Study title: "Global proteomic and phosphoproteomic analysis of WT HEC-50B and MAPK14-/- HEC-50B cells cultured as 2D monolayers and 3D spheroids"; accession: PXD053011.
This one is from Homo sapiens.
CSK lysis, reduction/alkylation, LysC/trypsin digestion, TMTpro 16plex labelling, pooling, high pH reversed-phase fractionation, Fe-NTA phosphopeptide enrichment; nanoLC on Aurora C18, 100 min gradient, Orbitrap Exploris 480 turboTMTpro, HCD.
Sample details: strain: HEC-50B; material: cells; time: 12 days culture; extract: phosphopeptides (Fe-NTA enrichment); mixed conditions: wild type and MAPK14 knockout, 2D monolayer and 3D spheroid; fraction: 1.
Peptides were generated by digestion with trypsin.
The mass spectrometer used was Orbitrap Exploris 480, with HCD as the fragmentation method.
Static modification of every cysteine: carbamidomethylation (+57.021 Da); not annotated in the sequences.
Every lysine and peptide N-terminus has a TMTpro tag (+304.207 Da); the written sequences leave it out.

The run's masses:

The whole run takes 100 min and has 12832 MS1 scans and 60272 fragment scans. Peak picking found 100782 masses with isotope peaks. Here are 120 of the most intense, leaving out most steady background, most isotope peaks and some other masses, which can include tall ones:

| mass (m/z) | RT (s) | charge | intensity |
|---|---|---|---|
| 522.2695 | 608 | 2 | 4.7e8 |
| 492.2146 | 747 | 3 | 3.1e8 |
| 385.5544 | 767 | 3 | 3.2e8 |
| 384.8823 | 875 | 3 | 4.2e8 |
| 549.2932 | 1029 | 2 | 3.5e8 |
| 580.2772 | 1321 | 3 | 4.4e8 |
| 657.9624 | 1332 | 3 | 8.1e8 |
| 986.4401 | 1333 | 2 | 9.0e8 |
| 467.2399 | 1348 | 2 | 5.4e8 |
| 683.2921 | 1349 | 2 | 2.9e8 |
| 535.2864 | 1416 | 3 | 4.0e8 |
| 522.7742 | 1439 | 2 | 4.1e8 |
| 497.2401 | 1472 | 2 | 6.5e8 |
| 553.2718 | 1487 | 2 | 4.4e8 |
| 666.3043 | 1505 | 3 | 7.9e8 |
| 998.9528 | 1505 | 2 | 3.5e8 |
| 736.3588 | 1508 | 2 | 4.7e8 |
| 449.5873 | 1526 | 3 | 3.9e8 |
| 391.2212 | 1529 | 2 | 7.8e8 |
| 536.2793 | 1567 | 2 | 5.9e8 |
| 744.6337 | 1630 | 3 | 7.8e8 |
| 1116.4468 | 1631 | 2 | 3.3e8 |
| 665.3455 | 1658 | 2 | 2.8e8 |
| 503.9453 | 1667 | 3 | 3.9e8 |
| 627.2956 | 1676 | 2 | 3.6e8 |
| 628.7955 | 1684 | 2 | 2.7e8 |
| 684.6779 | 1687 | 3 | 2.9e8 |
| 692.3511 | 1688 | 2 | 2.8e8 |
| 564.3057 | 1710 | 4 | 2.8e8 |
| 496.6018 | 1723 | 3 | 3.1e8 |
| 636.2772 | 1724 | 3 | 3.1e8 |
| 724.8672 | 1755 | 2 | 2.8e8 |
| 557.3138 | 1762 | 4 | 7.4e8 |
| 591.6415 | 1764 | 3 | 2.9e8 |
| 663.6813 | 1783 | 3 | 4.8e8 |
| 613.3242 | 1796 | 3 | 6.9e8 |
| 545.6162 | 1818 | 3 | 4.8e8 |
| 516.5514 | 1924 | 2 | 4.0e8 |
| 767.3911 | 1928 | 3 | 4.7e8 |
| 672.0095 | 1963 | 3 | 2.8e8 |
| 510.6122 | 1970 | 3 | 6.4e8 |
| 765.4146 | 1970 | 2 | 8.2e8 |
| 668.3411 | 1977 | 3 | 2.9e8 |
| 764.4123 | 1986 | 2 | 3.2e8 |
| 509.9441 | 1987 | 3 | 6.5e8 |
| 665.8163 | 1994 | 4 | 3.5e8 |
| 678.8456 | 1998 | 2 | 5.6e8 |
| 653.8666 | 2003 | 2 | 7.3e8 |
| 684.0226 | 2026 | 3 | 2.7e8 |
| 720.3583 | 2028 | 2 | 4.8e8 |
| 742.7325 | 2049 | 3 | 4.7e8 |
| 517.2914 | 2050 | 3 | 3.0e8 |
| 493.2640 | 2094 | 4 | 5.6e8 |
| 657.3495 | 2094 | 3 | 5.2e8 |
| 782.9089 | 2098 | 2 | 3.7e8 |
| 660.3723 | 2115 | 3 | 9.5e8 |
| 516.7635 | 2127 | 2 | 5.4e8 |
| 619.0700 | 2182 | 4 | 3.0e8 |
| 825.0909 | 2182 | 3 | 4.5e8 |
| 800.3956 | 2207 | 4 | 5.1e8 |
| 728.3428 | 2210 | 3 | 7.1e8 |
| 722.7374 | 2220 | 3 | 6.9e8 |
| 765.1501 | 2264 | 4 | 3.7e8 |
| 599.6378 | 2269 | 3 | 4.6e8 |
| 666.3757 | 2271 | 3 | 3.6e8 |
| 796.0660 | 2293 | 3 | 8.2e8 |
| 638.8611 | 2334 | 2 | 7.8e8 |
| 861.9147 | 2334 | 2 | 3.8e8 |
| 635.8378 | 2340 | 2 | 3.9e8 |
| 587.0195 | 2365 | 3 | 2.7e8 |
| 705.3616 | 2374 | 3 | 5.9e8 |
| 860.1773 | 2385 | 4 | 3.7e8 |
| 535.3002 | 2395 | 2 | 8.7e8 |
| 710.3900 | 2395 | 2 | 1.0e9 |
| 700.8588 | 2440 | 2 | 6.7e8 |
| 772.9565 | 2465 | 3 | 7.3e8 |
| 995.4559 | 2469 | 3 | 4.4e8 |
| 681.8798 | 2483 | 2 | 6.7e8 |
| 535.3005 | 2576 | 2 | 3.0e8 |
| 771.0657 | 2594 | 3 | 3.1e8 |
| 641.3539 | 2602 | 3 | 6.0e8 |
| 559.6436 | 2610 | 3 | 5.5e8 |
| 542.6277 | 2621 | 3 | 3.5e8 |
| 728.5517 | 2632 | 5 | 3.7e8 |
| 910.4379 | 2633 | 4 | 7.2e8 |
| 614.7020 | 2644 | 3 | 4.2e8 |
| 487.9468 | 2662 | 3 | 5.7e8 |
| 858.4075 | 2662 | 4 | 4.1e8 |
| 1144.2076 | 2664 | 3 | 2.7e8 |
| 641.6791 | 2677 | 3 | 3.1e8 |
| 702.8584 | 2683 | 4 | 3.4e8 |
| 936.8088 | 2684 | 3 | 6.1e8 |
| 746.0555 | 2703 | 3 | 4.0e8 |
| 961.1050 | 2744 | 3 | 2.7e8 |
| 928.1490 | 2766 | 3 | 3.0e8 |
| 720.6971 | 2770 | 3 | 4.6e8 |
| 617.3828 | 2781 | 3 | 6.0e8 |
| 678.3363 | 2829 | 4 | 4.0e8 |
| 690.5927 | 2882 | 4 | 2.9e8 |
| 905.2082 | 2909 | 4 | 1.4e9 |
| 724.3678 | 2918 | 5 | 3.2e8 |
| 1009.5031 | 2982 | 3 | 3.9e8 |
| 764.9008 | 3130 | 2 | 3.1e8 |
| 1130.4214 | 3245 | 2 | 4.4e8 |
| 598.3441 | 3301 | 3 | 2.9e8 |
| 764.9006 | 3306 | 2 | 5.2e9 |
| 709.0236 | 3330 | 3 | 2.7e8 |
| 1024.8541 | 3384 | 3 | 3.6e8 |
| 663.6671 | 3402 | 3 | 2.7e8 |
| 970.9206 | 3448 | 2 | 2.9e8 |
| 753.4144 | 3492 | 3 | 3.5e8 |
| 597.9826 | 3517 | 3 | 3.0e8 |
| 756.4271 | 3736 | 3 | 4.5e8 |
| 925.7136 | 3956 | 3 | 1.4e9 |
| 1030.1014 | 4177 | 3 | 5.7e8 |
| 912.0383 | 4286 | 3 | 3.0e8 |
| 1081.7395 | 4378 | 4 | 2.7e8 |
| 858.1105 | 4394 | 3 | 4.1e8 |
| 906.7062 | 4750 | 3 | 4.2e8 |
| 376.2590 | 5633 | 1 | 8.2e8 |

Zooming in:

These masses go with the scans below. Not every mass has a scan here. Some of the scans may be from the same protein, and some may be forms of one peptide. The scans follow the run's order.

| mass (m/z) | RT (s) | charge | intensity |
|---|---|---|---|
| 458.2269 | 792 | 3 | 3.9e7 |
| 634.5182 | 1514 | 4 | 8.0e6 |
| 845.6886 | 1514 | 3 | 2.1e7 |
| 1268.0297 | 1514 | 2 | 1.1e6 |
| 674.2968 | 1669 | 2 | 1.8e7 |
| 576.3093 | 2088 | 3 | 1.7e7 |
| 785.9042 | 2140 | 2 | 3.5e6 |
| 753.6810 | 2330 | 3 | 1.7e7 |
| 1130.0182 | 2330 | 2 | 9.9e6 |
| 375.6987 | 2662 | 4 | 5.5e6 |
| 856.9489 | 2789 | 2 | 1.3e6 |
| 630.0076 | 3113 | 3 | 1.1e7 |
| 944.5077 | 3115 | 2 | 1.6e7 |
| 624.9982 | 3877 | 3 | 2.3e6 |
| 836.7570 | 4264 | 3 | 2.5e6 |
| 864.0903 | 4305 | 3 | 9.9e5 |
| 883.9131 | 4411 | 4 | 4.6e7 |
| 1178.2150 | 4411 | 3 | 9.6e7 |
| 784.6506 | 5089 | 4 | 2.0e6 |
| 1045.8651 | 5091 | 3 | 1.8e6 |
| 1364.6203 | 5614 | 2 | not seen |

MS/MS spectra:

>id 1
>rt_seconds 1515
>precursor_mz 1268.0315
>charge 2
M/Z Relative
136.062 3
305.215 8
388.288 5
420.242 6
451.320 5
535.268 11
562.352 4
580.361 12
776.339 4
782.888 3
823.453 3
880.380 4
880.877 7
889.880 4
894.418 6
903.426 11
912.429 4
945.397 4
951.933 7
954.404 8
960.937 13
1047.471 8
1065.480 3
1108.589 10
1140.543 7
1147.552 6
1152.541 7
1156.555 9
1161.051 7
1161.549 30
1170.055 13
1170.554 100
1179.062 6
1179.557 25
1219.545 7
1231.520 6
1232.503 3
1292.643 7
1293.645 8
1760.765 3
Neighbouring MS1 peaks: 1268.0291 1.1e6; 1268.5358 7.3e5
Interpreted peaks: 305.215 -> whole tag | 420.242 -> b1 | 451.320 -> y1 | 535.268 -> b2 | 562.352 -> y2-H2O | 580.361 -> y2 | 776.339 -> b5-H3PO4 | 823.453 -> y4 | 880.380 -> y11-NH3++ | 880.877 -> y11-NH3++ isotope | 1047.471 -> b7-H3PO4 | 1108.589 -> y6 | 1292.643 -> y8-H3PO4 | 1293.645 -> y8-H3PO4 isotope
What it could be:
1. DDGS(ph)DRDS(ph)DREQDEK (prob. 99%)
From: Translocation protein SEC63 homolog (SEC63, Q9UGP8)

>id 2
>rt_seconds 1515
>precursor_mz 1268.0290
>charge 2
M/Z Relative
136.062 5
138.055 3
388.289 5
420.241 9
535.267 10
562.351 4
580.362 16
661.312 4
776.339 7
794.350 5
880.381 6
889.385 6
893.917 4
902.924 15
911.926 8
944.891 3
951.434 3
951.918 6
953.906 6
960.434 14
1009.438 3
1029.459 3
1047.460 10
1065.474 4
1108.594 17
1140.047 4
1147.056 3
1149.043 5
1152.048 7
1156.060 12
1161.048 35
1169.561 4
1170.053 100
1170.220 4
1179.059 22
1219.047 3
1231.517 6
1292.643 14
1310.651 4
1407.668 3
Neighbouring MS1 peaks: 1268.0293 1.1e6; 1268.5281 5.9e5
Same precursor as scan 1 and at about the same time. Shared peaks include that scan's b1, b2, y2 and y6.
Interpreted peaks: 420.241 -> b1 | 535.267 -> b2 | 562.351 -> y2-H2O | 580.362 -> y2 | 661.312 -> b4-H3PO4 | 776.339 -> b5-H3PO4 | 880.381 -> y11-NH3++ | 951.918 -> y13-H3PO4++ | 1009.438 -> y14-H3PO4++ | 1047.460 -> b7-H3PO4 | 1108.594 -> y6 | 1219.047 -> p-H3PO4++ | 1292.643 -> y8-H3PO4 | 1407.668 -> y9-H3PO4
What it could be:
1. DDGS(ph)DRDS(ph)DREQDEK (prob. 99%)
From: Translocation protein SEC63 homolog (SEC63, Q9UGP8)

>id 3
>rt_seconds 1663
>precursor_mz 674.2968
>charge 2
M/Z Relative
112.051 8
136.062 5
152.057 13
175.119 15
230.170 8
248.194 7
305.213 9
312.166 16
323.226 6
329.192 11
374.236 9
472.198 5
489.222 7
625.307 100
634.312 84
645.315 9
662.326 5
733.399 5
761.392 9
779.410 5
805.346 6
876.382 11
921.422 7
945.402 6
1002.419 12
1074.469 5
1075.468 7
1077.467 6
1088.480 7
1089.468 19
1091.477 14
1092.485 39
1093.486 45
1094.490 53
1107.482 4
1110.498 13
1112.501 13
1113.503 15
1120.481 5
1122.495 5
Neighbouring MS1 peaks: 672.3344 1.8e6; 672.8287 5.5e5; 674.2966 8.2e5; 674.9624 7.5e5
Interpreted peaks: 175.119 -> y1 | 305.213 -> whole tag | 312.166 -> y3-NH3 | 329.192 -> y3 | 472.198 -> y4-NH3 | 489.222 -> y4 | 625.307 -> p-H3PO4++ | 645.315 -> y6 | 662.326 -> b4-H3PO4 | 761.392 -> b5-H3PO4 | 805.346 -> y7 | 876.382 -> y8 | 921.422 -> b6-H3PO4
What it could be:
1. S(ph)ACGVCPGR (prob. 99%)
From: Large ribosomal subunit protein eL34 (RPL34, P49207)

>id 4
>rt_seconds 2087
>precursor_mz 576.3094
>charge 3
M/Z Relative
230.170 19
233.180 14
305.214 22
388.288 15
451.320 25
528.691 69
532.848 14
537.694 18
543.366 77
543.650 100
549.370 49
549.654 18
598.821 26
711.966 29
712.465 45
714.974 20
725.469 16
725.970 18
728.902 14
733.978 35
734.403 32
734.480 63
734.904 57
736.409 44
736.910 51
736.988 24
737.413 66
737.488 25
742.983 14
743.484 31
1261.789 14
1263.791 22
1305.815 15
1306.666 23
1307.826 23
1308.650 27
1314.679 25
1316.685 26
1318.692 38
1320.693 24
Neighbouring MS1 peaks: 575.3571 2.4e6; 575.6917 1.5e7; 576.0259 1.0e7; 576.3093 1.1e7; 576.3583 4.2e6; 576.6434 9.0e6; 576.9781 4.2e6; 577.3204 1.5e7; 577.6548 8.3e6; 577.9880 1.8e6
Interpreted peaks: 305.214 -> whole tag | 451.320 -> y1 | 543.650 -> p-H3PO4+++
What it could be:
1. S(ph)TANQSFRK (prob. 30%)
2. ST(ph)ANQSFRK (prob. 20%)
3. STANQS(ph)FRK (prob. 10%)
Positional isomers that this scan does not fully resolve.
From: Rho-associated protein kinase 1 (ROCK1, Q13464), if the peptide is right

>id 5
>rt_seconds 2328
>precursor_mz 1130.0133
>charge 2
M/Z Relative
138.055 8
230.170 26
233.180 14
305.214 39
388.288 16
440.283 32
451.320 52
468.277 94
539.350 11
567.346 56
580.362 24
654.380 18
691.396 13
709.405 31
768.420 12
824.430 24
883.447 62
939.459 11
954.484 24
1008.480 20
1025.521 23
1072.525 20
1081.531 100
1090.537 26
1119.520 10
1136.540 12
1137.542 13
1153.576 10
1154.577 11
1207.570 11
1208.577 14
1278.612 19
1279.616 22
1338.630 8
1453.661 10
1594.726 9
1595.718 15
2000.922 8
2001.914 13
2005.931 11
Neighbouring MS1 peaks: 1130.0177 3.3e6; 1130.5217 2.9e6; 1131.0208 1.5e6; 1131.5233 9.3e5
Interpreted peaks: 305.214 -> whole tag | 440.283 -> a1 | 451.320 -> y1 | 468.277 -> b1 | 539.350 -> a2 | 567.346 -> b2 | 580.362 -> y2 | 654.380 -> b3 | 691.396 -> y3-H2O | 709.405 -> y3 | 768.420 -> b4 | 824.430 -> y4 | 883.447 -> b5 | 939.459 -> y5 | 954.484 -> b6 | 1025.521 -> b7 | 1153.576 -> b8 | 1154.577 -> b8 isotope | 1207.570 -> y8-H3PO4 | 1208.577 -> y8-H3PO4 isotope | 1278.612 -> y9-H3PO4 | 1279.616 -> y9-H3PO4 isotope | 1594.726 -> y12-H3PO4 | 1595.718 -> y12-H3PO4 isotope
What it could be:
1. YVSNDAAQS(ph)DDEEK (prob. 99%)
From: WD repeat-containing protein 44 (WDR44, Q5JSH3)

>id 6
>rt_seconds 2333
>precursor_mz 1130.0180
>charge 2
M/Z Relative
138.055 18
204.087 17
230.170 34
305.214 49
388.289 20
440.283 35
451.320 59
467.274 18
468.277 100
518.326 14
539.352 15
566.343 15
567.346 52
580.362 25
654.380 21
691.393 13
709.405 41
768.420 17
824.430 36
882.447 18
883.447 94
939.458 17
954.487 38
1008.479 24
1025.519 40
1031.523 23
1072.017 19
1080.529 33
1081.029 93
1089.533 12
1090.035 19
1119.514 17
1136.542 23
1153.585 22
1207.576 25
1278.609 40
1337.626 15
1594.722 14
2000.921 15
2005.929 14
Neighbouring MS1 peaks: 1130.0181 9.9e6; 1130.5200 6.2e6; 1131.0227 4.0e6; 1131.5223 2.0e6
The same precursor as scan 5 and at about the same time. The peaks in common include scan 5's b6, b7, b8, y1, y2, y3, y4 and y5.
Interpreted peaks: 305.214 -> whole tag | 440.283 -> a1 | 451.320 -> y1 | 468.277 -> b1 | 539.352 -> a2 | 567.346 -> b2 | 580.362 -> y2 | 654.380 -> b3 | 691.393 -> y3-H2O | 709.405 -> y3 | 768.420 -> b4 | 824.430 -> y4 | 883.447 -> b5 | 939.458 -> y5 | 954.487 -> b6 | 1025.519 -> b7 | 1081.029 -> p-H3PO4++ | 1153.585 -> b8 | 1207.576 -> y8-H3PO4 | 1278.609 -> y9-H3PO4 | 1337.626 -> b10-H3PO4 | 1594.722 -> y12-H3PO4
What it could be:
1. YVSNDAAQS(ph)DDEEK (prob. 99%)
From: WD repeat-containing protein 44 (WDR44, Q5JSH3)

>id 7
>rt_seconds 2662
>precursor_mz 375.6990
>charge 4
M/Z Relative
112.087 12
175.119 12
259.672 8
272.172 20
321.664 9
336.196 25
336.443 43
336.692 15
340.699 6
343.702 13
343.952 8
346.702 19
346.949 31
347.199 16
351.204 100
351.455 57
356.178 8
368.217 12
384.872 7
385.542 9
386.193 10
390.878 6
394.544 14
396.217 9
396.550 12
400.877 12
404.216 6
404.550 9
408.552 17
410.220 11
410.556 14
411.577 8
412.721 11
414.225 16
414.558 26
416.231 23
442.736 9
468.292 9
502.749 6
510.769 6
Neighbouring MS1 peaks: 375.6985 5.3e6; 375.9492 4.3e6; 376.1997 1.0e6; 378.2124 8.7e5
Interpreted peaks: no assignments
What it could be: not identified

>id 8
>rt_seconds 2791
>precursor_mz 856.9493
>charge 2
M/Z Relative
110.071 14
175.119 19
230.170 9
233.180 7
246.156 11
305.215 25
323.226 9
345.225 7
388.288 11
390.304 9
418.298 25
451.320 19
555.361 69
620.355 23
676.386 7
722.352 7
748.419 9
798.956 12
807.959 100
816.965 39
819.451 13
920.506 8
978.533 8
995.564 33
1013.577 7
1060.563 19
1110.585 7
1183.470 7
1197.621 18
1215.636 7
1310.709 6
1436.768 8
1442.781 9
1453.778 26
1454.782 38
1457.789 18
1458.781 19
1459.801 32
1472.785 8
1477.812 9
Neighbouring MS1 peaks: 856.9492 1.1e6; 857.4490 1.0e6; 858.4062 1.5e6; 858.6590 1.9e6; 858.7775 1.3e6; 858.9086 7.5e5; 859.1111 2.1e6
Interpreted peaks: 175.119 -> y1 | 246.156 -> y2 | 305.215 -> whole tag | 345.225 -> y3 | 390.304 -> a1 | 418.298 -> b1 | 555.361 -> y5 | 620.355 -> b3 | 722.352 -> y6 | 748.419 -> b4 | 807.959 -> p-H3PO4++ | 819.451 -> b5 | 920.506 -> b6 | 995.564 -> y10-H3PO4 | 1060.563 -> b8-H3PO4 | 1110.585 -> y11-H3PO4 | 1197.621 -> y12-H3PO4
What it could be:
1. LSDQATAS(ph)PIVAR (prob. 99%)
From: WD repeat-containing protein 44 (WDR44, Q5JSH3)

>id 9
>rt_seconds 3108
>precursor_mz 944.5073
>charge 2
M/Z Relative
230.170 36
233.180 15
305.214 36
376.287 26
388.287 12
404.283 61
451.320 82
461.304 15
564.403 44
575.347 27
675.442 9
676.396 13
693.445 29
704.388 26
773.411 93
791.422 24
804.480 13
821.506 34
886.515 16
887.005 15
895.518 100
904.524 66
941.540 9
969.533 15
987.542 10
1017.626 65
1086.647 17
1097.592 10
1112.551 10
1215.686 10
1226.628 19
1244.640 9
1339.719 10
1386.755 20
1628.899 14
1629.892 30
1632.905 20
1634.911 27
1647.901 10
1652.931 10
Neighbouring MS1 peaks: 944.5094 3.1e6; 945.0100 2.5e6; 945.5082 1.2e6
Interpreted peaks: 305.214 -> whole tag | 376.287 -> a1 | 404.283 -> b1 | 451.320 -> y1 | 461.304 -> b2 | 564.403 -> y2 | 575.347 -> b3 | 675.442 -> y3-H2O | 676.396 -> a4 | 693.445 -> y3 | 704.388 -> b4 | 773.411 -> b5-H3PO4 | 804.480 -> y4-NH3 | 821.506 -> y4 | 895.518 -> p-H3PO4++ | 969.533 -> b7-H3PO4 | 1017.626 -> y6 | 1086.647 -> y7-H3PO4 | 1097.592 -> b8-H3PO4 | 1215.686 -> y8-H3PO4 | 1226.628 -> b9-H3PO4 | 1339.719 -> b10-H3PO4 | 1386.755 -> y10-H3PO4
What it could be:
1. VGNES(ph)PVQELK (prob. 99%)
From: WD repeat-containing protein 44 (WDR44, Q5JSH3)

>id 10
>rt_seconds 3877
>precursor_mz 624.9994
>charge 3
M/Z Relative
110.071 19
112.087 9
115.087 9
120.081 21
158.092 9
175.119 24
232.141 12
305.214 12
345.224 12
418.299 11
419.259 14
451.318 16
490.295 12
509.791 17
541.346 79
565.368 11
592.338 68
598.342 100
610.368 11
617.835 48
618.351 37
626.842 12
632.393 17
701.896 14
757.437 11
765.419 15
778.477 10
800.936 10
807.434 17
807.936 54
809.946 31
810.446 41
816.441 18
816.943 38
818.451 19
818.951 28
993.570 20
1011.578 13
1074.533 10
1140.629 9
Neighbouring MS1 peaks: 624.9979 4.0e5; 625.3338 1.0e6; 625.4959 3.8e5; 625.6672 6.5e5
Interpreted peaks: 112.087 -> R-NH3 immonium | 120.081 -> F immonium | 158.092 -> y1-NH3 | 175.119 -> y1 | 232.141 -> y2 | 305.214 -> whole tag | 345.224 -> y3 | 419.259 -> b1 | 490.295 -> b2 | 509.791 -> b6++ | 541.346 -> y5 | 592.338 -> p-H3PO4+++ | 610.368 -> y6-H3PO4 | 617.835 -> b8-H3PO4++ | 618.351 -> b3 | 757.437 -> y7-H3PO4 | 765.419 -> b4
What it could be:
1. NAQFPRFS(ph)PVLGR (prob. 99%)
From: Aladin (AAAS, Q9NRG9)

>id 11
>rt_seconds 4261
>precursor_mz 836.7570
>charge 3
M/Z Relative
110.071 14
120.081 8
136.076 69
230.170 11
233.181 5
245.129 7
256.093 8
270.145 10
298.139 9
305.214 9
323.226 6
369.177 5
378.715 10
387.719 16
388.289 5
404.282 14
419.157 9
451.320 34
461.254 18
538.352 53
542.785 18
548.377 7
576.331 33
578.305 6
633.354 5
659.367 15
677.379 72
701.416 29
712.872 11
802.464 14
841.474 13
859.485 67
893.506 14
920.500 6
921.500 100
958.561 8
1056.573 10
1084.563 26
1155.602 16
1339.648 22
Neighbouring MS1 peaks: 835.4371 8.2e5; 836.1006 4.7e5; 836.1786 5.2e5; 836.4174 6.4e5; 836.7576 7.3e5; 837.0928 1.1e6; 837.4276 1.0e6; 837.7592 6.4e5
Interpreted peaks: 120.081 -> F immonium | 136.076 -> Y immonium | 245.129 -> int(PF) | 305.214 -> whole tag | 404.282 -> b1 | 451.320 -> y1 | 538.352 -> y2 | 576.331 -> b3 | 659.367 -> b4-H2O | 677.379 -> b4 | 701.416 -> y3 | 802.464 -> y4 | 841.474 -> y5-H2O | 859.485 -> y5 | 893.506 -> a6 | 921.500 -> b6 | 958.561 -> y6 | 1056.573 -> a7 | 1084.563 -> b7 | 1155.602 -> b8 | 1339.648 -> b10-H3PO4
What it could be:
1. VGDTPFYADS(ph)LVGTYSK (prob. 99%)
From: Rho-associated protein kinase 1 (ROCK1, Q13464) (or a close relative)

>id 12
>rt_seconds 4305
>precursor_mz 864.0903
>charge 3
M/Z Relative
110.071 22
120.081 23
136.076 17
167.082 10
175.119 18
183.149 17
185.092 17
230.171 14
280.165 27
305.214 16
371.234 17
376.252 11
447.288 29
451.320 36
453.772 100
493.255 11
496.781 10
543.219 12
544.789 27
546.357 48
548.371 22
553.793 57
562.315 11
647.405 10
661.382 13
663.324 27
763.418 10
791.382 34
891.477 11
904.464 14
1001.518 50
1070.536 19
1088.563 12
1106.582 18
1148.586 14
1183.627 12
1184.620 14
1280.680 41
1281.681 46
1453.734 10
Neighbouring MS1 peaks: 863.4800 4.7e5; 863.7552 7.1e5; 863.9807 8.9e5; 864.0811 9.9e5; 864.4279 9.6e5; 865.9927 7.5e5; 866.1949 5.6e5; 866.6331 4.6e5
Interpreted peaks: no assignments
What it could be: unassigned

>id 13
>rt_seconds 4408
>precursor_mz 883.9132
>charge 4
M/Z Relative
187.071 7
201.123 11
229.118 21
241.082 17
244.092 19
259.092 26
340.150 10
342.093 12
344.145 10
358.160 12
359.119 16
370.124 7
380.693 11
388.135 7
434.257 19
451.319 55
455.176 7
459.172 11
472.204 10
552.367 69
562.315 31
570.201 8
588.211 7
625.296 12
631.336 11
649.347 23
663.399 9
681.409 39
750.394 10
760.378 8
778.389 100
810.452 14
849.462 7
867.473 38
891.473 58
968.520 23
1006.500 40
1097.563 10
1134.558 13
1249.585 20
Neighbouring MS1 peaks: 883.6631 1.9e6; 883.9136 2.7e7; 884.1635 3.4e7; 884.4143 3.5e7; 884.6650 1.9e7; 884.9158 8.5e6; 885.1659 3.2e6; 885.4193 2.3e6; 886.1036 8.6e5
Interpreted peaks: 187.071 -> int(GE) | 201.123 -> int(LD-CO) | 229.118 -> int(LD) | 241.082 -> int(EE-H2O) | 244.092 -> int(DQ) | 259.092 -> int(EE) | 340.150 -> int(ELD-H2O) | 344.145 -> int(DLD) | 358.160 -> int(ELD) | 359.119 -> int(DQD) | 370.124 -> int(EEE-H2O) | 388.135 -> int(EEE) | 434.257 -> b1 | 451.319 -> y1 | 459.172 -> int(DLDD) | 472.204 -> int(LDQD) | 552.367 -> y2 | 562.315 -> b2 | 631.336 -> b3-H2O | 649.347 -> b3 | 663.399 -> y3-H2O | 681.409 -> y3 | 750.394 -> a4 | 760.378 -> b4-H2O | 778.389 -> b4 | 810.452 -> y4 | 849.462 -> y5-H2O | 867.473 -> y5 | 891.473 -> b5 | 968.520 -> y6 | 1006.500 -> b6 | 1097.563 -> y7 | 1134.558 -> b7 | 1249.585 -> b8
What it could be:
1. EQSELDQDLDDVEEVEEEETGEETK (prob. 99%)
From: Nucleosome assembly protein 1-like 1 (NAP1L1, P55209)

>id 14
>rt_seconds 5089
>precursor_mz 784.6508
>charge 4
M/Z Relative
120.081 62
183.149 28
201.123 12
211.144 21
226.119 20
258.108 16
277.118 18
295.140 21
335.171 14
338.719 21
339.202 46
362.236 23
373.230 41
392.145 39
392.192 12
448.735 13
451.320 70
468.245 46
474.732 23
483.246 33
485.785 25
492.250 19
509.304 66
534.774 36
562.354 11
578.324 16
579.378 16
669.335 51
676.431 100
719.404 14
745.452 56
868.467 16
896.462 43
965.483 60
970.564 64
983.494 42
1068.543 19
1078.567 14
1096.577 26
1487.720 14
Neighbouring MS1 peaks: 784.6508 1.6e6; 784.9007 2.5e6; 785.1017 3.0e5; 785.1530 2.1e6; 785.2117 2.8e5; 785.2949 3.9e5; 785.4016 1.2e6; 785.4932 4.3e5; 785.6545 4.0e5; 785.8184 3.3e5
Interpreted peaks: 120.081 -> F immonium | 183.149 -> int(LP-CO) | 201.123 -> int(IS) | 211.144 -> int(LP) | 226.119 -> int(PQ) | 258.108 -> int(QE) | 277.118 -> int(FE) | 338.719 -> y3++ | 339.202 -> int(PLQ) | 362.236 -> b1 | 373.230 -> y4-H3PO4++ | 392.145 -> int(FED) | 451.320 -> y1 | 468.245 -> int(PLQE) | 485.785 -> y6-H3PO4++ | 509.304 -> b2 | 534.774 -> y6++ | 562.354 -> y2-NH3 | 579.378 -> y2 | 669.335 -> b3 | 676.431 -> y3 | 719.404 -> y10-H3PO4++ | 745.452 -> y4-H3PO4 | 868.467 -> a5 | 896.462 -> b5 | 965.483 -> b6-H2O | 970.564 -> y6-H3PO4 | 983.494 -> b6 | 1068.543 -> y6 | 1078.567 -> b7-H2O | 1096.577 -> b7 | 1487.720 -> b10
What it could be:
1. GFCNISLFEDLPLQEPQS(ph)PQK (prob. 99%)
From: Zinc finger protein PLAGL1 (PLAGL1, Q9UM63)

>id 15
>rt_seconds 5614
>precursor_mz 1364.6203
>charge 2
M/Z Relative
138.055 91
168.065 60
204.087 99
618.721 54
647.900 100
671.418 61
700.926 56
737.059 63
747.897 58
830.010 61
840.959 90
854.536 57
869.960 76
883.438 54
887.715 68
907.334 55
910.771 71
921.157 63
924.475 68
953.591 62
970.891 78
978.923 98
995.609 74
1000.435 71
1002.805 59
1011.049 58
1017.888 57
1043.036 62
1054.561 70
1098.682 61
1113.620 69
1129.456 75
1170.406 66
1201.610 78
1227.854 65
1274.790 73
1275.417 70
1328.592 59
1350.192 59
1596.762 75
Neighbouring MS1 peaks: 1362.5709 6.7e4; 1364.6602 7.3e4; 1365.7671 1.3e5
Interpreted peaks: no assignments
What it could be: no peptide assigned

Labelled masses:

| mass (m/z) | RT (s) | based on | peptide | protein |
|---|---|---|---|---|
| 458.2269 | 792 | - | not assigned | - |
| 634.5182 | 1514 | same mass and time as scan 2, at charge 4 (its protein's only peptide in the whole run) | DDGS(ph)DRDS(ph)DREQDEK | SEC63 (rests on one peptide) |
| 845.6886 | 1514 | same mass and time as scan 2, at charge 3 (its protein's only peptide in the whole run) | DDGS(ph)DRDS(ph)DREQDEK | SEC63 (rests on one peptide) |
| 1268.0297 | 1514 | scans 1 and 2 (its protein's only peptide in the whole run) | DDGS(ph)DRDS(ph)DREQDEK | SEC63 (rests on one peptide) |
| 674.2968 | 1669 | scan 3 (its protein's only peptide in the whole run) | S(ph)ACGVCPGR | RPL34 (rests on one peptide) |
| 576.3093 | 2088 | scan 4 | S(ph)TANQSFRK (only a guess) | ROCK1, if the peptide is right |
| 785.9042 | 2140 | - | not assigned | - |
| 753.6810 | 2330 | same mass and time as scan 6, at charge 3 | YVSNDAAQS(ph)DDEEK | WDR44 |
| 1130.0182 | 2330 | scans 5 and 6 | YVSNDAAQS(ph)DDEEK | WDR44 |
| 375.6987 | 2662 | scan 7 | not assigned | - |
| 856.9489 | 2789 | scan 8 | LSDQATAS(ph)PIVAR | WDR44 |
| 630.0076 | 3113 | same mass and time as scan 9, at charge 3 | VGNES(ph)PVQELK | WDR44 |
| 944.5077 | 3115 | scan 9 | VGNES(ph)PVQELK | WDR44 |
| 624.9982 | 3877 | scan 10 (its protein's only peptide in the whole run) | NAQFPRFS(ph)PVLGR | AAAS (rests on one peptide) |
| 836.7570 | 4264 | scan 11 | VGDTPFYADS(ph)LVGTYSK | ROCK1 (or a close relative) |
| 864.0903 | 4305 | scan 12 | not assigned | - |
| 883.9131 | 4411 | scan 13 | EQSELDQDLDDVEEVEEEETGEETK | NAP1L1 |
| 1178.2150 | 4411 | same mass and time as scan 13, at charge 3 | EQSELDQDLDDVEEVEEEETGEETK | NAP1L1 |
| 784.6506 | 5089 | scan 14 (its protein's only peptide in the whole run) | GFCNISLFEDLPLQEPQS(ph)PQK | PLAGL1 (rests on one peptide) |
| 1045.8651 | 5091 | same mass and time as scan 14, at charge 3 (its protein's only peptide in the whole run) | GFCNISLFEDLPLQEPQS(ph)PQK | PLAGL1 (rests on one peptide) |
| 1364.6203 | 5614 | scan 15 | not assigned | - |

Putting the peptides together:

- Scans 5, 6, 8 and 9: 3 peptides of WD repeat-containing protein 44 (WDR44, Q5JSH3). These scans cover residues 46-56, 89-101 and 395-408 of its 913 residues.